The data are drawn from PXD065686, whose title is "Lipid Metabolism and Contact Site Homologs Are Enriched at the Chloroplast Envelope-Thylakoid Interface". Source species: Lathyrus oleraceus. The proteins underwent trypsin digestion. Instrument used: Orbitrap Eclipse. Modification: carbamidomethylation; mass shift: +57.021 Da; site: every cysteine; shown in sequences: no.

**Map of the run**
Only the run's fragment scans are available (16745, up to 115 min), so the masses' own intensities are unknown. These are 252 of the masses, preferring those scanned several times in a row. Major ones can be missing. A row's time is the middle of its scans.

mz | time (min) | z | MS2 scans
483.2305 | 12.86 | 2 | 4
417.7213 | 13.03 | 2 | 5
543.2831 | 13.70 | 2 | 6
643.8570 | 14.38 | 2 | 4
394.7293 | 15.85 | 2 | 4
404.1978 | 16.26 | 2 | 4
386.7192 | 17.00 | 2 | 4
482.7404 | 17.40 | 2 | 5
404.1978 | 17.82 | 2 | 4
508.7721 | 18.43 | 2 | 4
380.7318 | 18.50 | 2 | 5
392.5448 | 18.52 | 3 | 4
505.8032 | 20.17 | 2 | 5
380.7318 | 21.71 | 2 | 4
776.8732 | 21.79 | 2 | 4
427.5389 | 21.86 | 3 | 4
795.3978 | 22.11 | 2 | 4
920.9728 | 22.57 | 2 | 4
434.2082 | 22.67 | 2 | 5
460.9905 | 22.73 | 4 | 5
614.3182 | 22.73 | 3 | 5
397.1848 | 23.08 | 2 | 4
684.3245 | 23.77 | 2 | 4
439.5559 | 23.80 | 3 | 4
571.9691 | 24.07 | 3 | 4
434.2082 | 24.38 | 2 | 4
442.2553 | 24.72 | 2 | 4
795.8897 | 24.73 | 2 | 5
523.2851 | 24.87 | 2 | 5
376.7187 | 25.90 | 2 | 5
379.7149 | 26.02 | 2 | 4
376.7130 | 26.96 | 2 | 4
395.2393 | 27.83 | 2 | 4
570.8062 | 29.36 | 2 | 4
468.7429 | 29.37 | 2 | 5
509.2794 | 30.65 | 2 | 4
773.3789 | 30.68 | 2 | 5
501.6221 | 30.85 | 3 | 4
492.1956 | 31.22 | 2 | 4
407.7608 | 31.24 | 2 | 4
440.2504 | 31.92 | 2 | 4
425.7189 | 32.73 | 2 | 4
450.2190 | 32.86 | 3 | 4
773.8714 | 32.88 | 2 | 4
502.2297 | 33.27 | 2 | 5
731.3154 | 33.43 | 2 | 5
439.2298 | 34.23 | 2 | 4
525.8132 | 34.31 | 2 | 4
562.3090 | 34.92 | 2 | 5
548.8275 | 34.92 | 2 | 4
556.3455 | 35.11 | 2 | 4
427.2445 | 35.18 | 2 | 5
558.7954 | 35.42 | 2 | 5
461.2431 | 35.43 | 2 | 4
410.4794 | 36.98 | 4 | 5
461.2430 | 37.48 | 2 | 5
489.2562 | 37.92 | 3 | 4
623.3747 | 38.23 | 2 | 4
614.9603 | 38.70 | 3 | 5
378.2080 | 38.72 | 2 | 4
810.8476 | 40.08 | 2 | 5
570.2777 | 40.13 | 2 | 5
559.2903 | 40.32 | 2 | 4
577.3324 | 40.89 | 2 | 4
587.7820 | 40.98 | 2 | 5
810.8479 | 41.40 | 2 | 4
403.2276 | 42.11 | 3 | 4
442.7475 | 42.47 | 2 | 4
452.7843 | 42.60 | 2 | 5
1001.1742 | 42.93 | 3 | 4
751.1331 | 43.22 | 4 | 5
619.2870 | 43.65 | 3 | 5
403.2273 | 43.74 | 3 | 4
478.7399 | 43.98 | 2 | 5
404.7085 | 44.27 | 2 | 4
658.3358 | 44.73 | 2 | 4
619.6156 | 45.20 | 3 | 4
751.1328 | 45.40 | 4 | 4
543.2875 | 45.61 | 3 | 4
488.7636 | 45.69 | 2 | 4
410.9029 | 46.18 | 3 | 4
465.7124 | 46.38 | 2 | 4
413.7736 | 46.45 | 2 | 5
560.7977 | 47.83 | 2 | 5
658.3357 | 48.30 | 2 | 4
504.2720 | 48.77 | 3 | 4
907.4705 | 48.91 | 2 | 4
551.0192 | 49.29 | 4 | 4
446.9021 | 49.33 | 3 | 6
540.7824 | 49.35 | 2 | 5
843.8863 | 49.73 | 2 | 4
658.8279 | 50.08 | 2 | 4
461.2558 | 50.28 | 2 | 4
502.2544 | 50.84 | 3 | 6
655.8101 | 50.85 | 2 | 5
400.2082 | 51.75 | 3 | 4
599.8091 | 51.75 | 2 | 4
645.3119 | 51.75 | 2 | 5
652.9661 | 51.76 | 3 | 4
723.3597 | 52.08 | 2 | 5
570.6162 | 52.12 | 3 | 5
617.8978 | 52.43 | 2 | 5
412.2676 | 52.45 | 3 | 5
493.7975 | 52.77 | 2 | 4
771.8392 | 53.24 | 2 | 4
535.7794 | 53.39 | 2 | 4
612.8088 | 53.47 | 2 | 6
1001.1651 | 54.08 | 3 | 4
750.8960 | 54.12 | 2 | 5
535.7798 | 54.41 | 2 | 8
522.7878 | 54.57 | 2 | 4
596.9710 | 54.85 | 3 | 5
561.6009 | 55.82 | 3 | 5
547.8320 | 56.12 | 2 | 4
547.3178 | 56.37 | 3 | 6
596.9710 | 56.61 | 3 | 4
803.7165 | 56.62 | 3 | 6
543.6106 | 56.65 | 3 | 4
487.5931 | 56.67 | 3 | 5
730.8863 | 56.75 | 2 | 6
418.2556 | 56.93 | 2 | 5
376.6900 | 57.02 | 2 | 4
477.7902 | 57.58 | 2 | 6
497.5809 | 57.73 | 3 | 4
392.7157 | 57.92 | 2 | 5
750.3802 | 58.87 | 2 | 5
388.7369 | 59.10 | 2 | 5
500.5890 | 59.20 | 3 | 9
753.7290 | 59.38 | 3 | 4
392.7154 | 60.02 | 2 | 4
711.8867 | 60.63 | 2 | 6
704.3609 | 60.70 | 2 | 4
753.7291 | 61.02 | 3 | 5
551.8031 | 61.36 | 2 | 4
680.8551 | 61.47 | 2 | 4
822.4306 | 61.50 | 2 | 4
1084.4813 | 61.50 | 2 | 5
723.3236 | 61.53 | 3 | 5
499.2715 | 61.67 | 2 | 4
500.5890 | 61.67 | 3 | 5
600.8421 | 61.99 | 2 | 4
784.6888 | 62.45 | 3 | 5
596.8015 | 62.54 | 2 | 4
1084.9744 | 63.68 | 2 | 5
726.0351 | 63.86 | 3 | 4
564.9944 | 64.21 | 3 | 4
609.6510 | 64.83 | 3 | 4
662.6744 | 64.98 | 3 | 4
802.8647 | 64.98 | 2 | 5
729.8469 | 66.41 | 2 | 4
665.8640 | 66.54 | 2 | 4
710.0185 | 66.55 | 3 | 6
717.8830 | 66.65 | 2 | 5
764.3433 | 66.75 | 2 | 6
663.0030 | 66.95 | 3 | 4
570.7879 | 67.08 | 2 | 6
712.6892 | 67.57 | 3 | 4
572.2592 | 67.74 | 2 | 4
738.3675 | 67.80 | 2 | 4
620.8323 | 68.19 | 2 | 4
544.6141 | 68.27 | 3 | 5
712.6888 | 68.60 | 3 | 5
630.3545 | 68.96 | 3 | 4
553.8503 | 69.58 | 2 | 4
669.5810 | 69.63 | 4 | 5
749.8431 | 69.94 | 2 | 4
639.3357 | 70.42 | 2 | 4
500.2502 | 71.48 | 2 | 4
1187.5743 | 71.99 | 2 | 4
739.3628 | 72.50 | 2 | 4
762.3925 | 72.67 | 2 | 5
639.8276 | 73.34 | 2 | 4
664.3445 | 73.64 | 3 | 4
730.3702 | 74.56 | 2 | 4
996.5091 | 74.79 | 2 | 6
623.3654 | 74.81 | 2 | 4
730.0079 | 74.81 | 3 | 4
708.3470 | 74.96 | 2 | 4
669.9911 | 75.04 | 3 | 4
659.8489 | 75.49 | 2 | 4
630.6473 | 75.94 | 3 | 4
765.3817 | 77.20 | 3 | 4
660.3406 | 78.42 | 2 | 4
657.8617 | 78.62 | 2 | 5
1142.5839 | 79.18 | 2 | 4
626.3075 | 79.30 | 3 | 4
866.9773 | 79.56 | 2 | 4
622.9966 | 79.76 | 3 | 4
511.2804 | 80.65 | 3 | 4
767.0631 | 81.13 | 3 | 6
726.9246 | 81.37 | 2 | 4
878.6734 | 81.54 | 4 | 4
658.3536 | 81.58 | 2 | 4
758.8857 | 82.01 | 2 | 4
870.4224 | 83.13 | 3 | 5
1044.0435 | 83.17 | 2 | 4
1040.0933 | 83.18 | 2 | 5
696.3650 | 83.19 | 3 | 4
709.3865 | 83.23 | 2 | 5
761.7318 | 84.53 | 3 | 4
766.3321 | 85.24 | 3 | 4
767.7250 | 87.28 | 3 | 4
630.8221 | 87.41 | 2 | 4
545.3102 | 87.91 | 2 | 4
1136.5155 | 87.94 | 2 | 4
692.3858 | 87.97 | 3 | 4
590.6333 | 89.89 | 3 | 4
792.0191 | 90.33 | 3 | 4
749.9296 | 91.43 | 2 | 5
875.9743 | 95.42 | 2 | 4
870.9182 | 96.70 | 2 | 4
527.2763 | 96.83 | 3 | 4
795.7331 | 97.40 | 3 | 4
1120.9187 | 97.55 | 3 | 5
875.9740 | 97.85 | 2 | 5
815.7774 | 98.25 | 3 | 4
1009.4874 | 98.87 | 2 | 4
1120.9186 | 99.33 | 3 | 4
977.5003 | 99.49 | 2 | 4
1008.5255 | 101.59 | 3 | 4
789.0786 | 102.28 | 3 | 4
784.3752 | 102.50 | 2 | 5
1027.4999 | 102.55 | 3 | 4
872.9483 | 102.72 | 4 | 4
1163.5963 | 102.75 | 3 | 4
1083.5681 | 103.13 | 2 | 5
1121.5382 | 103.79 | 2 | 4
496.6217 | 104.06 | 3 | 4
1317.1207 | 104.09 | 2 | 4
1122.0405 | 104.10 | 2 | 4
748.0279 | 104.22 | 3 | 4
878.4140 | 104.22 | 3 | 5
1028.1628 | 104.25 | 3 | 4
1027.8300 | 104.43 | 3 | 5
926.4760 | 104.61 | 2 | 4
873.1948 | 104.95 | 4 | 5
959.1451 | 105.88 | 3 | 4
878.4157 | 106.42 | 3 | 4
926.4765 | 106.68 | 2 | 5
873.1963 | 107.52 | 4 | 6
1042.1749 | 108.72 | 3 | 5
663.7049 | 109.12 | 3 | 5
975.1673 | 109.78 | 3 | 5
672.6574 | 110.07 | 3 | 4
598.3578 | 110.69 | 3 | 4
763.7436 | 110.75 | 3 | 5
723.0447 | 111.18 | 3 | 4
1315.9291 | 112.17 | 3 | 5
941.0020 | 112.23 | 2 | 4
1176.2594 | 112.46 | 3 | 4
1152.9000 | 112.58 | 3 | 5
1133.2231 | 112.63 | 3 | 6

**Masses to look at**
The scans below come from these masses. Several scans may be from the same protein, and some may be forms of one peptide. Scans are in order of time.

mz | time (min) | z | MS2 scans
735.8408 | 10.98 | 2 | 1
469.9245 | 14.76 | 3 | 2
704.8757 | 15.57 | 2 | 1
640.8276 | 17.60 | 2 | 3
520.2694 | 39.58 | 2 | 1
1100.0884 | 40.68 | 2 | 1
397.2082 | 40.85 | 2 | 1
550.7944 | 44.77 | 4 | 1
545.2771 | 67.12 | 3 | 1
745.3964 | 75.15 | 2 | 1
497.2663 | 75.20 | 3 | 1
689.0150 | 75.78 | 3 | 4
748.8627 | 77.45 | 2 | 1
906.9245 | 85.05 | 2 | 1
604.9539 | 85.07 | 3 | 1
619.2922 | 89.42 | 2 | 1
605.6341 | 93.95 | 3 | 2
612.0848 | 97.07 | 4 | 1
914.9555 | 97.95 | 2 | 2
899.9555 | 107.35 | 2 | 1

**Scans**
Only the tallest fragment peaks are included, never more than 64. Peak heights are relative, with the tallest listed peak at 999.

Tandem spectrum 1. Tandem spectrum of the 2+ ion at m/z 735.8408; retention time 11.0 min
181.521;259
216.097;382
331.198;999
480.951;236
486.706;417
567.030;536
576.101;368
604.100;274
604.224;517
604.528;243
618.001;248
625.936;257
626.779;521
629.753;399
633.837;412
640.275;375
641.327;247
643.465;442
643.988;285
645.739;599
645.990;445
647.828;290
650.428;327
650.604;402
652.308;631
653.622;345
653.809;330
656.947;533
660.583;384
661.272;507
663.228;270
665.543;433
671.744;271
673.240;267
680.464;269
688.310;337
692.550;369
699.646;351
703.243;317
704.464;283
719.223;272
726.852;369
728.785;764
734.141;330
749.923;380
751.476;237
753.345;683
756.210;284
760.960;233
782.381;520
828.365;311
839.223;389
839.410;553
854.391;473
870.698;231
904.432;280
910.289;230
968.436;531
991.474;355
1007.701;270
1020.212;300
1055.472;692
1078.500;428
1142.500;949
Ion assignments: 331.198 [y3 +PSK], 753.345 [y7], 854.391 [y8 +T], 968.436 [y9 +N], 1055.472 [y10 +S], 1142.500 [y11 +S], 904.432 [y9-CH4SO], 991.474 [y10-CH4SO], 1078.500 [y11-CH4SO], 626.779 [y12-H2O^2]
Hits:
- LSQSSNTTSSM(ox)PSK	high
Source protein: RNA helicase (KIW84_010368, A0A9D4YJW1)

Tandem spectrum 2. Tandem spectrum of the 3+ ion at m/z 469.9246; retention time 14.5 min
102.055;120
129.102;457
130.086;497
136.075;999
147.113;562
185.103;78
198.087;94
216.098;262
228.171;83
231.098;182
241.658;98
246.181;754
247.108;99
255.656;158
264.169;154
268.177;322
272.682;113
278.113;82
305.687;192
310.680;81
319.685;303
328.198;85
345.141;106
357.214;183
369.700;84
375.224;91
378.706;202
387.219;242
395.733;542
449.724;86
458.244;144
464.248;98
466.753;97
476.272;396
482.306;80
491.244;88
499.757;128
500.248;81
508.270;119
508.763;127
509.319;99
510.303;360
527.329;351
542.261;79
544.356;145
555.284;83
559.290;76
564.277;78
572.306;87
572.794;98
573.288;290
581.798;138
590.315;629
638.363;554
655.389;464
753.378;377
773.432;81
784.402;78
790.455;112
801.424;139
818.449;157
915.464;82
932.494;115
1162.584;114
Ion assignments: 147.113 [y1 +K], 246.181 [y2 +V], 375.224 [y3 +E], 476.272 [y4 +T], 590.315 [y5 +N], 753.378 [y6 +Y], 527.329 [b4], 264.169 [b4^2], 655.389 [b5 +Q], 328.198 [b5^2], 818.449 [b6 +Y], 932.494 [b7 +N], 466.753 [b7^2], 1162.584 [b9 +TE], 581.798 [b9^2], 129.102 [y1-H2O], 130.086 [y1-NH3], 228.171 [y2-H2O], 357.214 [y3-H2O], 572.306 [y5-H2O], 573.288 [y5-NH3], 268.177 [b2-NH3], 509.319 [b4-H2O], 510.303 [b4-NH3], 255.656 [b4-NH3^2], 638.363 [b5-NH3], 319.685 [b5-NH3^2], 801.424 [b6-NH3], 915.464 [b7-NH3], 508.270 [b8-H2O^2], 508.763 [b8-NH3^2], 572.794 [b9-H2O^2], 790.455 [a6], 464.248 [p-NH3^3], 198.087 [int(NT-H2O)], 216.098 [int(NT)], 231.098 [int(TE)], 278.113 [int(YN)], 345.141 [int(NTE)], 102.055 [immonium E], 136.075 [immonium Y]
Hits:
- KRIEQYNTEVK	high
Source protein: ATP synthase subunit alpha, chloroplastic (atpA, P08215)

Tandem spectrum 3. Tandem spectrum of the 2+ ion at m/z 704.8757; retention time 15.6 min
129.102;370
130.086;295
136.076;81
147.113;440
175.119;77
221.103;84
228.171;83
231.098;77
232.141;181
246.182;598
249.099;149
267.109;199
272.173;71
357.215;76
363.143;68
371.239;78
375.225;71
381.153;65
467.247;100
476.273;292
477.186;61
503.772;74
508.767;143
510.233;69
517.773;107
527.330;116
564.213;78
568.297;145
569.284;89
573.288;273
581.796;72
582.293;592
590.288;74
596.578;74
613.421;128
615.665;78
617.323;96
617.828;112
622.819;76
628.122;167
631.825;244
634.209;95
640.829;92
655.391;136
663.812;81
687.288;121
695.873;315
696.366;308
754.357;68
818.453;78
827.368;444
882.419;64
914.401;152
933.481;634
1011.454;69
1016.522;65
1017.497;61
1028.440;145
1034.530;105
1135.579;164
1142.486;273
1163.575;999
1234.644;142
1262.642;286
Compared with scan 2, the neutral mass is about 0.98 Da heavier. The peaks in common include that scan's b4, b5, b6, y1, y2, y3 and y4. Moved by the same mass, divided by the ion's charge: scan 2's b7 to 933.481, b7^2 to 467.247, b9 to 1163.575, b9^2 to 582.293, y6 to 754.357.
Ion assignments: 147.113 [y1 +K], 246.182 [y2 +V], 375.225 [y3 +E], 476.273 [y4 +T], 754.357 [y6 +YN(deam)], 882.419 [y7 +Q], 1011.454 [y8 +E], 640.829 [y10^2 +RI], 527.330 [b4], 655.391 [b5 +Q], 818.453 [b6 +Y], 933.481 [b7 +N(deam)], 467.247 [b7^2], 1034.530 [b8 +T], 517.773 [b8^2], 1163.575 [b9 +E], 582.293 [b9^2], 1262.642 [b10 +V], 631.825 [b10^2], 129.102 [y1-H2O], 130.086 [y1-NH3], 228.171 [y2-H2O], 357.215 [y3-H2O], 573.288 [y5-H2O], 1016.522 [b8-H2O], 1017.497 [b8-NH3], 508.767 [b8-H2O^2], 622.819 [b10-H2O^2], 1135.579 [a9], 1234.644 [a10], 695.873 [p-H2O^2], 696.366 [p-NH3^2], 231.098 [int(TE)], 136.076 [immonium Y]
Hits:
- KRIEQYN(deam)TEVK	high
Source protein: ATP synthase subunit alpha, chloroplastic (atpA, P08215)

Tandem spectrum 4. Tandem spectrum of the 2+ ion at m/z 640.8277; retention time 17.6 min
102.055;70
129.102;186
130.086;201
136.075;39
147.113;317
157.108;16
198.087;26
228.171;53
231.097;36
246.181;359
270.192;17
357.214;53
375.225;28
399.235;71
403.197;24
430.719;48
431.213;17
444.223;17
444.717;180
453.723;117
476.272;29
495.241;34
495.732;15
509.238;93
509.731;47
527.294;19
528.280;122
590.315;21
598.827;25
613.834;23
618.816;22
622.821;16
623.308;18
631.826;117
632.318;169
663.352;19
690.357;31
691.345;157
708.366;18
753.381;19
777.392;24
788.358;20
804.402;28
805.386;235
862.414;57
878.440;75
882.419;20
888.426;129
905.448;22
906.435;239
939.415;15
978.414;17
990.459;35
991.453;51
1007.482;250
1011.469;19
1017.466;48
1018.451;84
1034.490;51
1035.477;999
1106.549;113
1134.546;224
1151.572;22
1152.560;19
Relative to scan 3, this peptide measures about 128.10 Da lighter. Recurring here: scan 3's y1, y2, y3, y4, y7 and y8. Shifted by that mass, divided by the ion's charge: scan 3's b4 to 399.235 (b3 here), b7 to 805.386 (b6 here), b7^2 to 403.197 (b6^2 here), b8 to 906.435 (b7 here), b8^2 to 453.723 (b7^2 here).
Ion assignments: 147.113 [y1 +K], 246.181 [y2 +V], 375.225 [y3 +E], 476.272 [y4 +T], 590.315 [y5 +N], 753.381 [y6 +Y], 882.419 [y7 +Q(deam)], 1011.469 [y8 +E], 270.192 [b2 +RI], 399.235 [b3 +E], 528.280 [b4 +Q(deam)], 691.345 [b5 +Y], 805.386 [b6 +N], 403.197 [b6^2], 906.435 [b7 +T], 453.723 [b7^2], 1035.477 [b8 +E], 1134.546 [b9 +V], 129.102 [y1-H2O], 130.086 [y1-NH3], 228.171 [y2-H2O], 357.214 [y3-H2O], 1106.549 [y9-H2O], 788.358 [b6-NH3], 888.426 [b7-H2O], 444.717 [b7-H2O^2], 1017.466 [b8-H2O], 1018.451 [b8-NH3], 509.238 [b8-H2O^2], 509.731 [b8-NH3^2], 663.352 [a5], 777.392 [a6], 878.440 [a7], 1007.482 [a8], 631.826 [p-H2O^2], 632.318 [p-NH3^2], 231.097 [int(TE)], 102.055 [immonium E], 136.075 [immonium Y]
Hits:
- RIEQ(deam)YNTEVK	high
Source protein: ATP synthase subunit alpha, chloroplastic (atpA, P08215)

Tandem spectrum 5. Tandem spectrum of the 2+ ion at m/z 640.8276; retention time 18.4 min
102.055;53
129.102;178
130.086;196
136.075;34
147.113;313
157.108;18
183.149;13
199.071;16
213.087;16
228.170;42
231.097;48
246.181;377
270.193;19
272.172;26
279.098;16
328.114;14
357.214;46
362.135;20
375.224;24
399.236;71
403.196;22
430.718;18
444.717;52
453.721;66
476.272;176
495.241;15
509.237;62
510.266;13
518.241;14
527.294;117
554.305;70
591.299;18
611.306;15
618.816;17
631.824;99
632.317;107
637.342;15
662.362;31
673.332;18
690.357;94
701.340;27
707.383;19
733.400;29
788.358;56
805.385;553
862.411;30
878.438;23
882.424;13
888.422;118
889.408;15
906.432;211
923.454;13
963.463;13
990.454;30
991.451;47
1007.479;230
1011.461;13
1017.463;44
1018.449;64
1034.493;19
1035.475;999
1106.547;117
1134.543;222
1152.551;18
The same precursor as scan 4. A modification may sit on another residue here, which would move the fragments between the two sites. Recurring here: scan 4's b8, b9, y1, y2, y3, y4, y7 and y8.
Ion assignments: 147.113 [y1 +K], 246.181 [y2 +V], 375.224 [y3 +E], 476.272 [y4 +T], 591.299 [y5 +N(deam)], 882.424 [y7 +QY], 1011.461 [y8 +E], 270.193 [b2 +RI], 399.236 [b3 +E], 527.294 [b4 +Q], 690.357 [b5 +Y], 805.385 [b6 +N(deam)], 403.196 [b6^2], 906.432 [b7 +T], 453.721 [b7^2], 1035.475 [b8 +E], 518.241 [b8^2], 1134.543 [b9 +V], 129.102 [y1-H2O], 130.086 [y1-NH3], 228.170 [y2-H2O], 357.214 [y3-H2O], 1106.547 [y9-H2O], 510.266 [b4-NH3], 673.332 [b5-NH3], 788.358 [b6-NH3], 888.422 [b7-H2O], 889.408 [b7-NH3], 444.717 [b7-H2O^2], 1017.463 [b8-H2O], 1018.449 [b8-NH3], 509.237 [b8-H2O^2], 662.362 [a5], 878.438 [a7], 1007.479 [a8], 631.824 [p-H2O^2], 632.317 [p-NH3^2], 213.087 [int(TE-H2O)], 231.097 [int(TE)], 279.098 [int(YN(deam))], 102.055 [immonium E], 136.075 [immonium Y]
Hits:
- RIEQYN(deam)TEVK	high
Source protein: ATP synthase subunit alpha, chloroplastic (atpA, P08215)

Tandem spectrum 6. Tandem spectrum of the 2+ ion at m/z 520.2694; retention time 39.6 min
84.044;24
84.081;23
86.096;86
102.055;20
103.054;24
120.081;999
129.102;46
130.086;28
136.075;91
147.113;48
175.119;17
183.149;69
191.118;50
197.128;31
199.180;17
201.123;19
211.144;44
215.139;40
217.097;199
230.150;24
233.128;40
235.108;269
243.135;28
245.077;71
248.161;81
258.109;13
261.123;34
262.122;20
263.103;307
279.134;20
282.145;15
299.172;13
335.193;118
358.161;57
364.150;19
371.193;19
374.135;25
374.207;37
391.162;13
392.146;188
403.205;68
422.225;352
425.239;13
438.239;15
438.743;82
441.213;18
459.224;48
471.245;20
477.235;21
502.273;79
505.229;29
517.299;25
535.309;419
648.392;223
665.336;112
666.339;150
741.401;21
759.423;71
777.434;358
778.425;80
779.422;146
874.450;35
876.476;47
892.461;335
Ion assignments: 147.113 [y1 +K], 248.161 [y2 +T], 335.193 [y3 +S], 422.225 [y4 +S], 535.309 [y5 +I], 648.392 [y6 +I], 777.434 [y7 +E], 892.461 [y8 +N(deam)], 263.103 [b2 +FN(deam)], 392.146 [b3 +E], 505.229 [b4 +I], 129.102 [y1-H2O], 130.086 [y1-NH3], 230.150 [y2-H2O], 517.299 [y5-H2O], 759.423 [y7-H2O], 874.450 [y8-H2O], 374.135 [b3-H2O], 235.108 [a2], 364.150 [a3], 477.235 [a4], 201.123 [int(IS)], 215.139 [int(EI-CO)], 243.135 [int(EI)], 245.077 [int(N(deam)E)], 358.161 [int(N(deam)EI)], 471.245 [int(N(deam)EII)], 84.044 [immonium E-H2O], 84.081 [immonium K-NH3], 86.096 [immonium L/I], 102.055 [immonium E], 120.081 [immonium F]
Hits:
- FN(deam)EIISSTK	high
Source protein: ATP synthase subunit alpha, chloroplastic (atpA, P08215)

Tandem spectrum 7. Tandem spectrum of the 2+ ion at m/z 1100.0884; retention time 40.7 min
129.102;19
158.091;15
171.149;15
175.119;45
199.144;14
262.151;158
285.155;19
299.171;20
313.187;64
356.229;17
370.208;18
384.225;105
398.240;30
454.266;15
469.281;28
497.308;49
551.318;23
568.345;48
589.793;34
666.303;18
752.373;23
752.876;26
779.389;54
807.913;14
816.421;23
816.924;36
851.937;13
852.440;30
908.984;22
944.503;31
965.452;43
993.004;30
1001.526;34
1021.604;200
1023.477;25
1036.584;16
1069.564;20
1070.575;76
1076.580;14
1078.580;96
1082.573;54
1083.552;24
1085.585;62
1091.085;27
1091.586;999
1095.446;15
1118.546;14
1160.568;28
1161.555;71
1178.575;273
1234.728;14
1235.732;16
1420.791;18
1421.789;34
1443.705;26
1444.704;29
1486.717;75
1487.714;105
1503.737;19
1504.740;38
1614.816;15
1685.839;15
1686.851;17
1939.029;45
Ion assignments: 175.119 [y1 +R], 262.151 [y2 +S], 666.303 [y6], 779.389 [y7 +I], 965.452 [y9 +GE], 1178.575 [y11 +GR], 589.793 [y11^2], 1503.737 [y14 +PID], 752.373 [y14^2], 816.421 [y15^2 +K], 851.937 [y16^2 +A], 199.144 [b2 +VV], 313.187 [b3 +N], 384.225 [b4 +A], 497.308 [b5 +L], 568.345 [b6 +A], 1021.604 [b10], 1234.728 [b12 +GR], 1420.791 [b14 +GE], 158.091 [y1-NH3], 1160.568 [y11-H2O], 1161.555 [y11-NH3], 1486.717 [y14-NH3], 1614.816 [y15-NH3], 807.913 [y15-NH3^2], 1685.839 [y16-NH3], 551.318 [b6-NH3], 171.149 [a2], 356.229 [a4], 1091.085 [p-H2O^2], 1091.586 [p-NH3^2], 285.155 [int(VNA)], 299.171 [int(NAL)], 370.208 [int(NALA)], 398.240 [int(VNAL)], 454.266 [int(KPID)], 752.876 [y14^2 M+1], 816.924 [y15^2 M+1], 1235.732 [b12 M+1], 1487.714 [y14-NH3 M+1], 1686.851 [y16-NH3 M+1]
Hits:
- VVNALAKPIDGRGEISTSESR	high
Source protein: ATP synthase subunit alpha, chloroplastic (atpA, P08215)

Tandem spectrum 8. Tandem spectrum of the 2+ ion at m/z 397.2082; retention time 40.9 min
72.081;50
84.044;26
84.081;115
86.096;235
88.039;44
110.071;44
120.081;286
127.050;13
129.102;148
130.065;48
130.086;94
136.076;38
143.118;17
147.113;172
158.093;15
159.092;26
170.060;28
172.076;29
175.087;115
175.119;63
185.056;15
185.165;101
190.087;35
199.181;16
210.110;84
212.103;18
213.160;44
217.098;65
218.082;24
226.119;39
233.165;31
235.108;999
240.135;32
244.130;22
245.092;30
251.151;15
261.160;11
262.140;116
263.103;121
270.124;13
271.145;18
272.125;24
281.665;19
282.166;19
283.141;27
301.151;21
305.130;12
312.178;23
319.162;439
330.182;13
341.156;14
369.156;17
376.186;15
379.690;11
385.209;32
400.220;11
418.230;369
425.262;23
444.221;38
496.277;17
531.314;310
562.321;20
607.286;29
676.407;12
Ion assignments: 147.113 [y1 +K], 262.140 [y2 +D], 319.162 [y3 +G], 418.230 [y4 +V], 531.314 [y5 +L], 263.103 [b2 +DF], 376.186 [b3 +L], 129.102 [y1-H2O], 130.086 [y1-NH3], 244.130 [y2-H2O], 301.151 [y3-H2O], 400.220 [y4-H2O], 245.092 [b2-H2O], 88.039 [a1], 235.108 [a2], 185.165 [int(LV-CO)], 213.160 [int(LV)], 233.165 [int(FL-CO)], 261.160 [int(FL)], 272.125 [int(VGD)], 385.209 [int(LVGD)], 72.081 [immonium V], 84.081 [immonium K-NH3], 86.096 [immonium L/I], 120.081 [immonium F]
Hits:
- DFLVGDK	high
Source protein: Serine/threonine-protein kinase stn8 (KIW84_025577, A0A9D5BDA9)

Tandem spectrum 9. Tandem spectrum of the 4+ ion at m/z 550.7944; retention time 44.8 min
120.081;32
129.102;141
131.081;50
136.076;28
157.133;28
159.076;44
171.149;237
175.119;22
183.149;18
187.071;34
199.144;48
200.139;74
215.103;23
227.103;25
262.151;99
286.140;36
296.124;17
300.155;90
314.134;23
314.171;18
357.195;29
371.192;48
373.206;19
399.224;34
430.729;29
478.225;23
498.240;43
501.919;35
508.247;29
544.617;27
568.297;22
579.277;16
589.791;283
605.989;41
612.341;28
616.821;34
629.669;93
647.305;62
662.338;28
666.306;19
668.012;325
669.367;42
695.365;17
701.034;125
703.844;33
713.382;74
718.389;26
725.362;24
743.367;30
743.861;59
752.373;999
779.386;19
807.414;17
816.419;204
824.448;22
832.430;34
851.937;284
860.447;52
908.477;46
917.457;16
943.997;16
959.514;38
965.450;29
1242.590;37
Against scan 7, this peptide measures about 0.99 Da heavier. Recurring here: scan 7's y2, y6, y7, y9, y11^2, y14^2, y15^2 and y16^2. Shifted by that mass: that scan's b3 to 314.171.
Ion assignments: 175.119 [y1 +R], 262.151 [y2 +S], 478.225 [y4 +SE], 579.277 [y5 +T], 666.306 [y6 +S], 779.386 [y7 +I], 965.450 [y9 +GE], 589.791 [y11^2 +GR], 647.305 [y12^2 +D], 703.844 [y13^2 +I], 752.373 [y14^2 +P], 501.919 [y14^3], 816.419 [y15^2 +K], 544.617 [y15^3], 851.937 [y16^2 +A], 568.297 [y16^3], 908.477 [y17^2 +L], 605.989 [y17^3], 943.997 [y18^2 +A], 629.669 [y18^3], 668.012 [y19^3 +N(deam)], 701.034 [y20^3 +V], 199.144 [b2 +VV], 314.171 [b3 +N(deam)], 743.367 [y14-H2O^2], 743.861 [y14-NH3^2], 807.414 [y15-H2O^2], 171.149 [a2], 159.076 [int(N(deam)A-CO)], 187.071 [int(N(deam)A)], 200.139 [int(AK)], 215.103 [int(VN(deam))], 286.140 [int(VN(deam)A)], 300.155 [int(N(deam)AL)], 371.192 [int(N(deam)ALA)], 399.224 [int(VN(deam)AL)]
Hits:
- VVN(deam)ALAKPIDGRGEISTSESR	high
Source protein: ATP synthase subunit alpha, chloroplastic (atpA, P08215)

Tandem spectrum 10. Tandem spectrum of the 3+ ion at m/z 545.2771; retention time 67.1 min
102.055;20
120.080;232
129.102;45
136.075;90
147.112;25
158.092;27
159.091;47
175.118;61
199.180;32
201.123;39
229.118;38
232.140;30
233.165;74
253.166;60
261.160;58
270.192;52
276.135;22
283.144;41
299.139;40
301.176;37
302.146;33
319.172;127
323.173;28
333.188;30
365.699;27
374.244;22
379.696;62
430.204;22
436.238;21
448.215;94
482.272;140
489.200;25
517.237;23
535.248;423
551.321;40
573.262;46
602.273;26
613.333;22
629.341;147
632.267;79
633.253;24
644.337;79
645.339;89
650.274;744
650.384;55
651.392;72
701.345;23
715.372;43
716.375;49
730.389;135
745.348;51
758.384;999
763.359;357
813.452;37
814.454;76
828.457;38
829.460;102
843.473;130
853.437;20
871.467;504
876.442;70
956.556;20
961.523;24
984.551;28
Ion assignments: 175.118 [y1 +R], 232.140 [y2 +G], 319.172 [y3 +S], 448.215 [y4 +E], 535.248 [y5 +S], 650.274 [y6 +D], 763.359 [y7 +L], 876.442 [y8 +I], 270.192 [b2 +LR], 482.272 [b4 +PD], 629.341 [b5 +F], 758.384 [b6 +E], 379.696 [b6^2], 871.467 [b7 +I], 436.238 [b7^2], 984.551 [b8 +L], 158.092 [y1-NH3], 302.146 [y3-NH3], 430.204 [y4-H2O], 517.237 [y5-H2O], 632.267 [y6-H2O], 633.253 [y6-NH3], 745.348 [y7-H2O], 253.166 [b2-NH3], 730.389 [a6], 843.473 [a7], 956.556 [a8], 201.123 [int(LD-CO)], 229.118 [int(LD)], 489.200 [int(PDFE)], 102.055 [immonium E], 120.080 [immonium F]
Hits:
- LRPDFEILDSESGR	high
Source protein: Serine/threonine-protein kinase stn8 (KIW84_025577, A0A9D5BDA9)
Likely interfering peptide: GAFYVAGYIK [z=2] - 147.112 [y1], 276.135 [b3], 551.321 [y5], 650.384 [y6], 813.452 [y7]

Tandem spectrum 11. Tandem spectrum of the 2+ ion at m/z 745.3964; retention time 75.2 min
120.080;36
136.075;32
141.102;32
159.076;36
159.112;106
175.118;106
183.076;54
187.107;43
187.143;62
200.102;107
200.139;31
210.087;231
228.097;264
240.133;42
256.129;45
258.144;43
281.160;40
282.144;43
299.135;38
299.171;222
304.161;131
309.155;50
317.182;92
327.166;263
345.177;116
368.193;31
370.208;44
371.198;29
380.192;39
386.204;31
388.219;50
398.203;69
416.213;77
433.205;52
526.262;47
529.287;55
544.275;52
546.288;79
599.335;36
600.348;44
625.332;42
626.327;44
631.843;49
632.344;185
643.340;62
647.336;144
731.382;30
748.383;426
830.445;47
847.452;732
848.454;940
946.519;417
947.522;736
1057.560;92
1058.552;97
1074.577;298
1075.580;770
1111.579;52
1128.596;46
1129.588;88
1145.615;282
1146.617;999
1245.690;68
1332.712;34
Ion assignments: 175.118 [y1 +R], 304.161 [y2 +E], 433.205 [y3 +Q(deam)], 546.288 [y4 +L], 647.336 [y5 +T], 748.383 [y6 +T], 847.452 [y7 +V], 946.519 [y8 +V], 1074.577 [y9 +Q], 1145.615 [y10 +A], 159.076 [b2 +AS], 345.177 [b4 +SV], 416.213 [b5 +A], 544.275 [b6 +Q], 643.340 [b7 +V], 1057.560 [y9-NH3], 1128.596 [y10-NH3], 228.097 [b3-H2O], 327.166 [b4-H2O], 398.203 [b5-H2O], 526.262 [b6-H2O], 625.332 [b7-H2O], 317.182 [a4], 388.219 [a5], 159.112 [int(SV-CO)], 187.107 [int(SV)], 200.102 [int(AQ)], 240.133 [int(SVA-H2O)], 258.144 [int(SVA)], 299.171 [int(VAQ)], 386.204 [int(SVAQ)]
Hits:
- ASSVAQVVTTLQ(deam)ER	high
Source protein: ATP synthase subunit alpha, chloroplastic (atpA, P08215)

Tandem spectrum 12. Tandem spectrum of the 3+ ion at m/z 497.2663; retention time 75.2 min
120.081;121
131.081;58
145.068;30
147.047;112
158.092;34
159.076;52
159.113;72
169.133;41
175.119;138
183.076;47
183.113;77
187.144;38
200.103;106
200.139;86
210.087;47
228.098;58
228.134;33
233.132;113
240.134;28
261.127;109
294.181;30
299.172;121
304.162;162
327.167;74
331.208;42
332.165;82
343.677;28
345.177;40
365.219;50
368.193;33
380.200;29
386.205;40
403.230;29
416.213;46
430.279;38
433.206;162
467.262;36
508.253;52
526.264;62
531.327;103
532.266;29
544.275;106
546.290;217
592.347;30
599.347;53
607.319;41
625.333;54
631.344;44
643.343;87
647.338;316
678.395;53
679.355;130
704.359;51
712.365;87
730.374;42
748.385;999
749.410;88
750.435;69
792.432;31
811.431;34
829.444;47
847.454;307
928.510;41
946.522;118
Same neutral mass as scan 11, at another charge and at about the same time. The peaks in common include that scan's y1, y2, y3, y4, y5, y6, y7 and y8.
Ion assignments: 175.119 [y1 +R], 304.162 [y2 +E], 433.206 [y3 +Q(deam)], 546.290 [y4 +L], 647.338 [y5 +T], 748.385 [y6 +T], 847.454 [y7 +V], 946.522 [y8 +V], 159.076 [b2 +AS], 345.177 [b4 +SV], 416.213 [b5 +A], 544.275 [b6 +Q], 643.343 [b7 +V], 158.092 [y1-NH3], 730.374 [y6-H2O], 829.444 [y7-H2O], 928.510 [y8-H2O], 228.098 [b3-H2O], 327.167 [b4-H2O], 526.264 [b6-H2O], 625.333 [b7-H2O], 131.081 [a2], 200.103 [int(AQ)], 200.139 [int(QV-CO)], 228.134 [int(QV)], 299.172 [int(VAQ)], 386.205 [int(SVAQ)]
Hits:
- ASSVAQVVTTLQ(deam)ER	high
Source protein: ATP synthase subunit alpha, chloroplastic (atpA, P08215)

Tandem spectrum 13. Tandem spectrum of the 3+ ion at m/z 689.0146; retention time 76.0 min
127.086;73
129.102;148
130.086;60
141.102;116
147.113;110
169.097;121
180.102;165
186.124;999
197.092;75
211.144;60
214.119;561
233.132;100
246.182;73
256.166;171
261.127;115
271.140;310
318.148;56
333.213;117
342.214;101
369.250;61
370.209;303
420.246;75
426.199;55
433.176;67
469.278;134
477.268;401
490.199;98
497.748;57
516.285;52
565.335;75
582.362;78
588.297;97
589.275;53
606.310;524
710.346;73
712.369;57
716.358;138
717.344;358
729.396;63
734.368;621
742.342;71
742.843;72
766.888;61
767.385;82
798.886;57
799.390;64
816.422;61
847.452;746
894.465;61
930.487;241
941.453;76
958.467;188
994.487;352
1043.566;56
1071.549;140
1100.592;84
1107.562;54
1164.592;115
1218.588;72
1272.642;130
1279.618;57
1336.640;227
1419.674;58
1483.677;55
Ion assignments: 147.113 [y1 +K], 246.182 [y2 +V], 333.213 [y3 +S], 420.246 [y4 +S], 477.268 [y5 +G], 606.310 [y6 +E], 734.368 [y7 +Q], 847.452 [y8 +I], 994.487 [y9 +M(ox)], 497.748 [y9^2], 1107.562 [y10 +L], 1164.592 [y11 +G], 1279.618 [y12 +D], 1336.640 [y13 +G], 1483.677 [y14 +M(ox)], 742.342 [y14^2], 798.886 [y15^2 +L], 214.119 [b2 +NV], 271.140 [b3 +G], 370.209 [b4 +V], 469.278 [b5 +V], 582.362 [b6 +L], 729.396 [b7 +M(ox)], 958.467 [b10 +GDG], 1071.549 [b11 +L], 1218.588 [b12 +M(ox)], 129.102 [y1-H2O], 130.086 [y1-NH3], 588.297 [y6-H2O], 716.358 [y7-H2O], 717.344 [y7-NH3], 930.487 [y9-CH4SO], 1100.592 [y11-CH4SO], 1272.642 [y13-CH4SO], 1419.674 [y14-CH4SO], 710.346 [y14-CH4SO^2], 766.888 [y15-CH4SO^2], 197.092 [b2-NH3], 565.335 [b6-NH3], 712.369 [b7-NH3], 894.465 [b10-CH4SO], 186.124 [a2], 342.214 [a4], 233.132 [int(LM(ox)-CO)], 256.166 [int(VGV)], 261.127 [int(LM(ox))], 318.148 [int(LM(ox)G)], 369.250 [int(GVVL)], 433.176 [int(LM(ox)GD)], 742.843 [y14^2 M+1], 767.385 [y15-CH4SO^2 M+1], 799.390 [y15^2 M+1]
Hits:
- NVGVVLM(ox)GDGLM(ox)IQEGSSVK	high
Source protein: ATP synthase subunit alpha, chloroplastic (atpA, P08215)

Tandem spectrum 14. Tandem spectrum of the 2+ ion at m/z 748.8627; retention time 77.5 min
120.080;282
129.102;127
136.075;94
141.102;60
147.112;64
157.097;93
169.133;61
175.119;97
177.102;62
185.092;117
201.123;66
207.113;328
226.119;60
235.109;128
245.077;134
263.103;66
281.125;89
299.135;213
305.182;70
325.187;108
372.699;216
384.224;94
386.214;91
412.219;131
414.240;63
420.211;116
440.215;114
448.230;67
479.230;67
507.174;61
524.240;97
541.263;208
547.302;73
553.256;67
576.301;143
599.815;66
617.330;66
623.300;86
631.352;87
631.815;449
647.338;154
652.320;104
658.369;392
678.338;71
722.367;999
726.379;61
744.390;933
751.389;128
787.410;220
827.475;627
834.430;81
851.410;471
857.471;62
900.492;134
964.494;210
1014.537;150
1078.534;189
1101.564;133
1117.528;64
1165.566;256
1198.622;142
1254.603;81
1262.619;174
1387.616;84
Ion assignments: 175.119 [y1 +R], 722.367 [y6], 851.410 [y7 +E], 964.494 [y8 +L], 1078.534 [y9 +N], 1165.566 [y10 +S], 1262.619 [y11 +P], 631.815 [y11^2], 235.109 [b2 +SF], 658.369 [y6-CH4SO], 787.410 [y7-CH4SO], 900.492 [y8-CH4SO], 1014.537 [y9-CH4SO], 1101.564 [y10-CH4SO], 1198.622 [y11-CH4SO], 599.815 [y11-CH4SO^2], 623.300 [y11-NH3^2], 207.113 [a2], 281.125 [int(PSN-H2O)], 299.135 [int(PSN)], 412.219 [int(PSNL)], 541.263 [int(PSNLE)], 120.080 [immonium F]
Hits:
- SFPSNLEPVM(ox)FGR	high
Source protein: Serine/threonine-protein kinase stn8 (KIW84_025577, A0A9D5BDA9)

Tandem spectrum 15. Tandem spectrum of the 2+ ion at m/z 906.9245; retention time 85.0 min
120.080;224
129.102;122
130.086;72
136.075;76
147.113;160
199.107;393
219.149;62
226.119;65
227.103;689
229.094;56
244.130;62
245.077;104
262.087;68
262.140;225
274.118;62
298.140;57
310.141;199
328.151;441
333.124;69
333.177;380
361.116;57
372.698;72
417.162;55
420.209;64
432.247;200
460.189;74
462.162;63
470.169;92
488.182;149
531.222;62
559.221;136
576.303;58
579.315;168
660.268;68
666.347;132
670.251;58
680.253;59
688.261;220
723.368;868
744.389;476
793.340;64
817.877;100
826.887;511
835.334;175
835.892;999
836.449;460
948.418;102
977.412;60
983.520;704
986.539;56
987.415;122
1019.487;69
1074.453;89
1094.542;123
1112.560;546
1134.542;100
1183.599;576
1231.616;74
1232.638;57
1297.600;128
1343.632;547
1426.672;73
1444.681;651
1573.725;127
Ion assignments: 147.113 [y1 +K], 262.140 [y2 +D], 333.177 [y3 +A], 432.247 [y4 +V], 579.315 [y5 +F], 666.347 [y6 +S], 723.368 [y7 +G], 836.449 [y8 +L], 983.520 [y9 +F], 1112.560 [y10 +E], 1183.599 [y11 +A], 1343.632 [y12 +C], 1444.681 [y13 +T], 1573.725 [y14 +E], 835.892 [y15^2 +P], 977.412 [b9], 129.102 [y1-H2O], 130.086 [y1-NH3], 244.130 [y2-H2O], 1426.672 [y13-H2O], 826.887 [y15-H2O^2], 199.107 [int(PE-CO)], 227.103 [int(PE)], 262.087 [int(TC)], 298.140 [int(APE)], 310.141 [int(PET-H2O)], 328.151 [int(PET)], 333.124 [int(TCA)], 361.116 [int(CAE)], 488.182 [int(PETC)], 559.221 [int(PETCA)], 688.261 [int(PETCAE)], 120.080 [immonium F]
Hits:
- AAPETCAEFLGSFVADK	high
Source protein: Serine/threonine-protein kinase stn8 (KIW84_025577, A0A9D5BDA9)

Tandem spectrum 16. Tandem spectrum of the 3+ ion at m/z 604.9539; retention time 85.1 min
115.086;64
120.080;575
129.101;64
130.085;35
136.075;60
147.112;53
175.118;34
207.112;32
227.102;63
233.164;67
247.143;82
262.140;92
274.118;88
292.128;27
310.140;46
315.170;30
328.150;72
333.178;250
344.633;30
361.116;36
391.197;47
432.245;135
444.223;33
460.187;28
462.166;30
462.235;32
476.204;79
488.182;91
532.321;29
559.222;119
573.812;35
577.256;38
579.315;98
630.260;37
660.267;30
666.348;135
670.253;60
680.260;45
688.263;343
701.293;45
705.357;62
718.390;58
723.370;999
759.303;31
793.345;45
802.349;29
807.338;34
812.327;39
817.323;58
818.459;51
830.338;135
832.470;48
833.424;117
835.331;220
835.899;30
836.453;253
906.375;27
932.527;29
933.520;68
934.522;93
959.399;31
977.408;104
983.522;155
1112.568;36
The same neutral mass as scan 15, in a different charge state and at about the same time. Shared peaks include that scan's y4, y5, y6, y7, y8, y9, y10 and y15^2.
Ion assignments: 147.112 [y1 +K], 262.140 [y2 +D], 333.178 [y3 +A], 432.245 [y4 +V], 579.315 [y5 +F], 666.348 [y6 +S], 723.370 [y7 +G], 836.453 [y8 +L], 983.522 [y9 +F], 1112.568 [y10 +E], 835.899 [y15^2], 630.260 [b6], 701.293 [b7 +A], 830.338 [b8 +E], 977.408 [b9 +F], 129.101 [y1-H2O], 130.085 [y1-NH3], 315.170 [y3-H2O], 705.357 [y7-H2O], 812.327 [b8-H2O], 959.399 [b9-H2O], 115.086 [a2], 227.102 [int(PE)], 247.143 [int(FV)], 274.118 [int(GSF-H2O)], 292.128 [int(GSF)], 310.140 [int(PET-H2O)], 328.150 [int(PET)], 361.116 [int(CAE)], 391.197 [int(GSFV)], 462.166 [int(ETCA)], 488.182 [int(PETC)], 559.222 [int(PETCA)], 688.263 [int(PETCAE)], 120.080 [immonium F]
Hits:
- AAPETCAEFLGSFVADK	high
Source protein: Serine/threonine-protein kinase stn8 (KIW84_025577, A0A9D5BDA9)

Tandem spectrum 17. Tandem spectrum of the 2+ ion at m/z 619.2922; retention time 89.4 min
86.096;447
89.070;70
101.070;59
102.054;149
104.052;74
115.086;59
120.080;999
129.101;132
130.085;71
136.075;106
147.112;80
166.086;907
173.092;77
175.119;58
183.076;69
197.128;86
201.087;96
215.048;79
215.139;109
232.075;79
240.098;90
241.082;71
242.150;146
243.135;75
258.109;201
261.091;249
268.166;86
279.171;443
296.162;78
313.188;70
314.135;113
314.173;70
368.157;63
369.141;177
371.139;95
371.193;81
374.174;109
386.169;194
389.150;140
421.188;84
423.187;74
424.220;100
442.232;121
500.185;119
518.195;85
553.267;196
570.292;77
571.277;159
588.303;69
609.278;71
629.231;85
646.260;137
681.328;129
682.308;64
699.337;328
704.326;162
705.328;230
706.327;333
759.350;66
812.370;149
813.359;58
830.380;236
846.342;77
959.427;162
Ion assignments: 166.086 [y1 +F], 279.171 [y2 +L], 201.087 [b2 +EA], 314.173 [b3 +I], 442.232 [b4 +Q], 571.277 [b5 +E], 699.337 [b6 +Q], 830.380 [b7 +M], 959.427 [b8 +E], 183.076 [b2-H2O], 296.162 [b3-H2O], 424.220 [b4-H2O], 553.267 [b5-H2O], 681.328 [b6-H2O], 682.308 [b6-NH3], 812.370 [b7-H2O], 813.359 [b7-NH3], 102.054 [a1], 173.092 [a2], 215.139 [int(EL-CO)], 240.098 [int(QE-H2O)], 242.150 [int(IQ)], 243.135 [int(EL)], 258.109 [int(QE)], 261.091 [int(ME)], 313.188 [int(AIQ)], 368.157 [int(QEQ-H2O)], 371.139 [int(EQM-H2O)], 371.193 [int(IQE)], 374.174 [int(MEL)], 386.169 [int(QEQ)], 389.150 [int(EQM)], 518.195 [int(EQME)], 86.096 [immonium L/I], 101.070 [immonium Q], 104.052 [immonium M], 120.080 [immonium F]
Hits:
- EAIQEQMELF	high
Source protein: ATP synthase subunit alpha, chloroplastic (atpA, P08215)

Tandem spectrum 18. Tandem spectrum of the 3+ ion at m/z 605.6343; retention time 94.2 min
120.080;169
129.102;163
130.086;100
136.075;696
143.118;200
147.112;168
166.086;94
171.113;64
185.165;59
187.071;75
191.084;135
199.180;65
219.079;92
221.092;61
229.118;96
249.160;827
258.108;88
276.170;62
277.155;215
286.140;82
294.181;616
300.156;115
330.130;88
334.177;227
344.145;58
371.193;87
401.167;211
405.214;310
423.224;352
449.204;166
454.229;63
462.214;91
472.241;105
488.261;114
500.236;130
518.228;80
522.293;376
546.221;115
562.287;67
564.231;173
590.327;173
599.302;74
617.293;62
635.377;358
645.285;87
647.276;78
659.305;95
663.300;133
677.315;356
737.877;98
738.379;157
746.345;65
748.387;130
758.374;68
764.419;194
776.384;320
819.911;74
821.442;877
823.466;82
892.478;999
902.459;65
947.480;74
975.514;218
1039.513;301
Ion assignments: 147.112 [y1 +K], 294.181 [y2 +F], 423.224 [y3 +E], 522.293 [y4 +V], 635.377 [y5 +L], 764.419 [y6 +E], 821.442 [y7 +G], 892.478 [y8 +A], 1039.513 [y9 +M(ox)], 277.155 [b2 +IY], 334.177 [b3 +G], 562.287 [b5 +LD], 677.315 [b6 +D], 776.384 [b7 +V], 129.102 [y1-H2O], 130.086 [y1-NH3], 276.170 [y2-H2O], 405.214 [y3-H2O], 975.514 [y9-CH4SO], 659.305 [b6-H2O], 758.374 [b7-H2O], 249.160 [a2], 748.387 [a7], 143.118 [int(GL-CO)], 171.113 [int(GL)], 187.071 [int(GE)], 191.084 [int(M(ox)A-CO)], 219.079 [int(M(ox)A)], 221.092 [int(YG)], 229.118 [int(LD)], 258.108 [int(AGE)], 286.140 [int(GLD)], 300.156 [int(GEL)], 330.130 [int(DDV)], 344.145 [int(LDD)], 371.193 [int(AGEL)], 401.167 [int(GLDD)], 449.204 [int(YGLD)], 120.080 [immonium F], 136.075 [immonium Y]
Hits:
- IYGLDDVM(ox)AGELVEFK	high
Source protein: ATP synthase subunit alpha, chloroplastic (atpA, P08215)

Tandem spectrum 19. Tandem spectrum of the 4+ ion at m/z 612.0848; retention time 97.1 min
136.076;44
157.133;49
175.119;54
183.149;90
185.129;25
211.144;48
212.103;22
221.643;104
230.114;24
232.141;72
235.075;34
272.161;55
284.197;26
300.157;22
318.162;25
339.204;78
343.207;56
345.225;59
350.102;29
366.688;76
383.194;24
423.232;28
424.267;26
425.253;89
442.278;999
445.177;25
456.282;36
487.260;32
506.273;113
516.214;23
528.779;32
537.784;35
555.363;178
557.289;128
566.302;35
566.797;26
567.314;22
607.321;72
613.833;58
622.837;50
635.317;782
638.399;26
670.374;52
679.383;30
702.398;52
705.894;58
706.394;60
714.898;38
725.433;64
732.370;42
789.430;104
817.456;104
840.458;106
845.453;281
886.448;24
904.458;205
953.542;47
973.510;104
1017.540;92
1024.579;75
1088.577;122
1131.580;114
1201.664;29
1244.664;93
Ion assignments: 175.119 [y1 +R], 232.141 [y2 +G], 345.225 [y3 +I], 442.278 [y4 +P], 221.643 [y4^2], 555.363 [y5 +I], 702.398 [y6 +M(ox)], 789.430 [y7 +S], 904.458 [y8 +D], 1017.540 [y9 +I], 1088.577 [y10 +A], 1201.664 [y11 +I], 343.207 [b3 +RSV], 506.273 [b4 +Y], 635.317 [b5 +E], 318.162 [b5^2], 732.370 [b6 +P], 366.688 [b6^2], 845.453 [b7 +L], 423.232 [b7^2], 973.510 [b8 +Q], 487.260 [b8^2], 537.784 [b9^2 +T], 1131.580 [b10 +G], 1244.664 [b11 +L], 622.837 [b11^2], 679.383 [b12^2 +I], 714.898 [b13^2 +A], 424.267 [y4-H2O], 425.253 [y4-NH3], 638.399 [y6-CH4SO], 725.433 [y7-CH4SO], 840.458 [y8-CH4SO], 886.448 [y8-H2O], 953.542 [y9-CH4SO], 1024.579 [y10-CH4SO], 528.779 [b9-H2O^2], 557.289 [b10-H2O^2], 613.833 [b11-H2O^2], 670.374 [b12-H2O^2], 705.894 [b13-H2O^2], 607.321 [a5], 817.456 [a7], 157.133 [int(IA-CO)], 183.149 [int(PL-CO)], 185.129 [int(IA)], 211.144 [int(PL)], 212.103 [int(QT-H2O)], 230.114 [int(QT)], 235.075 [int(SM(ox))], 272.161 [int(TGL)], 284.197 [int(GLI)], 300.157 [int(AID)], 339.204 [int(PLQ)], 350.102 [int(DSM(ox))], 136.076 [immonium Y], 706.394 [b13-H2O^2 M+1]
Hits:
- RSVYEPLQTGLIAIDSM(ox)IPIGR	high
Source protein: ATP synthase subunit alpha, chloroplastic (atpA, P08215)

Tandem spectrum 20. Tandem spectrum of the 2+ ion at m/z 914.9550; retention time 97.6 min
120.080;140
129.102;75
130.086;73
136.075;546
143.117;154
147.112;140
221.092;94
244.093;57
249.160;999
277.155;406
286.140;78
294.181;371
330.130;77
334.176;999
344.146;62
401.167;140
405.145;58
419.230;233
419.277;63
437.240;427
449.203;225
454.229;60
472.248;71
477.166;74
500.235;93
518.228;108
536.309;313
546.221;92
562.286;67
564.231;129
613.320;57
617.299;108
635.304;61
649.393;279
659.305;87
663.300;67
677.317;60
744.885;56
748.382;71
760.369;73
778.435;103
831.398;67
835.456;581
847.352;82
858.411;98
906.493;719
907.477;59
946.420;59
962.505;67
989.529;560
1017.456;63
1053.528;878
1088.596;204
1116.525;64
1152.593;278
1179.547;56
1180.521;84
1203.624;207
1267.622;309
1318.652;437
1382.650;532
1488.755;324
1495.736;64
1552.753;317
Ion assignments: 147.112 [y1 +K], 294.181 [y2 +F], 1152.593 [y10], 1267.622 [y11 +D], 1382.650 [y12 +D], 1495.736 [y13 +L], 1552.753 [y14 +G], 858.411 [y15^2 +Y], 277.155 [b2 +IY], 334.176 [b3 +G], 562.286 [b5 +LD], 677.317 [b6 +D], 129.102 [y1-H2O], 130.086 [y1-NH3], 1088.596 [y10-CH4SO], 1203.624 [y11-CH4SO], 1318.652 [y12-CH4SO], 1488.755 [y14-CH4SO], 659.305 [b6-H2O], 249.160 [a2], 221.092 [int(YG)], 286.140 [int(GLD)], 344.146 [int(LDD)], 401.167 [int(GLDD)], 405.145 [int(M(ox)AGE)], 449.203 [int(YGLD)], 120.080 [immonium F], 136.075 [immonium Y]
Hits:
- IYGLDDIM(ox)AGELVEFK	fairly high
Source protein: a variant or close relative of ATP synthase subunit alpha, chloroplastic (atpA, P08215)

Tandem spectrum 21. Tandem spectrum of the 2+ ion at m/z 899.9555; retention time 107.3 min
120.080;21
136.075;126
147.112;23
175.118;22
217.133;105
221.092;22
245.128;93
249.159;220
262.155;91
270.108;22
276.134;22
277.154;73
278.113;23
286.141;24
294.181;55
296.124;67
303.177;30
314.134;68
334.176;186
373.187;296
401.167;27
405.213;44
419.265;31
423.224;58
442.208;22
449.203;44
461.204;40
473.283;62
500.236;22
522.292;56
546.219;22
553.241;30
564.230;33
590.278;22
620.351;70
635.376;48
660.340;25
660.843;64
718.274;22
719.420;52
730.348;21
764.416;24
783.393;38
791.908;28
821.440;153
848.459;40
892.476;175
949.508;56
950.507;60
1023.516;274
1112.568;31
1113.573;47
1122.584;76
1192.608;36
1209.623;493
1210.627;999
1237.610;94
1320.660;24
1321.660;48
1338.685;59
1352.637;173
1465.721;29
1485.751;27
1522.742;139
Relative to scan 18, the neutral mass is about 15.98 Da lighter. Shared peaks include that scan's y1, y2, y3, y4, y5, y6, y7 and y8. Moved by the same mass: scan 18's y9 to 1023.516.
Ion assignments: 147.112 [y1 +K], 294.181 [y2 +F], 423.224 [y3 +E], 522.292 [y4 +V], 635.376 [y5 +L], 764.416 [y6 +E], 821.440 [y7 +G], 892.476 [y8 +A], 1023.516 [y9 +M], 1122.584 [y10 +V], 1237.610 [y11 +D], 1352.637 [y12 +D], 1465.721 [y13 +L], 1522.742 [y14 +G], 277.154 [b2 +IY], 334.176 [b3 +G], 405.213 [y3-H2O], 249.159 [a2], 286.141 [int(GLD)], 401.167 [int(GLDD)], 449.203 [int(YGLD)], 120.080 [immonium F], 136.075 [immonium Y]
Hits:
- IYGLDDVMAGELVEFK	fairly high
Source protein: ATP synthase subunit alpha, chloroplastic (atpA, P08215)

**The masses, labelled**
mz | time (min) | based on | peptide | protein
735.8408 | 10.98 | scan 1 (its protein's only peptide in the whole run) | LSQSSNTTSSM(ox)PSK | RNA helicase (A0A9D4YJW1) (rests on one peptide)
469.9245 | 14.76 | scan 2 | KRIEQYNTEVK | atpA
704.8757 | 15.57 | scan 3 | KRIEQYN(deam)TEVK | atpA
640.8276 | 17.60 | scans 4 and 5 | RIEQYN(deam)TEVK | atpA
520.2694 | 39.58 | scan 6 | FN(deam)EIISSTK | atpA
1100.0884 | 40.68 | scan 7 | VVNALAKPIDGRGEISTSESR | atpA
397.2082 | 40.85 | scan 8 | DFLVGDK | Serine/threonine-protein kinase stn8 (A0A9D5BDA9)
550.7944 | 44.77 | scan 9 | VVN(deam)ALAKPIDGRGEISTSESR | atpA
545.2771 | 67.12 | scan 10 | LRPDFEILDSESGR | Serine/threonine-protein kinase stn8 (A0A9D5BDA9)
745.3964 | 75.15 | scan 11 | ASSVAQVVTTLQ(deam)ER | atpA
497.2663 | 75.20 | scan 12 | ASSVAQVVTTLQ(deam)ER | atpA
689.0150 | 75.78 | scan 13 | NVGVVLM(ox)GDGLM(ox)IQEGSSVK | atpA
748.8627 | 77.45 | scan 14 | SFPSNLEPVM(ox)FGR | Serine/threonine-protein kinase stn8 (A0A9D5BDA9)
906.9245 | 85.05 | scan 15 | AAPETCAEFLGSFVADK | Serine/threonine-protein kinase stn8 (A0A9D5BDA9)
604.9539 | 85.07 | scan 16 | AAPETCAEFLGSFVADK | Serine/threonine-protein kinase stn8 (A0A9D5BDA9)
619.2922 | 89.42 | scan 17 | EAIQEQMELF | atpA
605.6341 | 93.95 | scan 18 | IYGLDDVM(ox)AGELVEFK | atpA
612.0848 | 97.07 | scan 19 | RSVYEPLQTGLIAIDSM(ox)IPIGR | atpA
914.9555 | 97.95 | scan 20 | IYGLDDIM(ox)AGELVEFK | a variant or close relative of atpA
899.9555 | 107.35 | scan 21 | IYGLDDVMAGELVEFK | atpA

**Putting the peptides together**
- Scans 2, 3, 4, 5, 6, 7, 9, 11, 12, 13, 17, 18, 19, 20 and 21: 10 peptides of ATP synthase subunit alpha, chloroplastic (atpA, P08215) or of its close relatives.
- Scans 8, 10, 14, 15 and 16: 4 peptides of Serine/threonine-protein kinase stn8 (KIW84_025577, A0A9D5BDA9). These scans cover residues 175-181, 253-269, 299-311 and 474-487 of its 537 residues.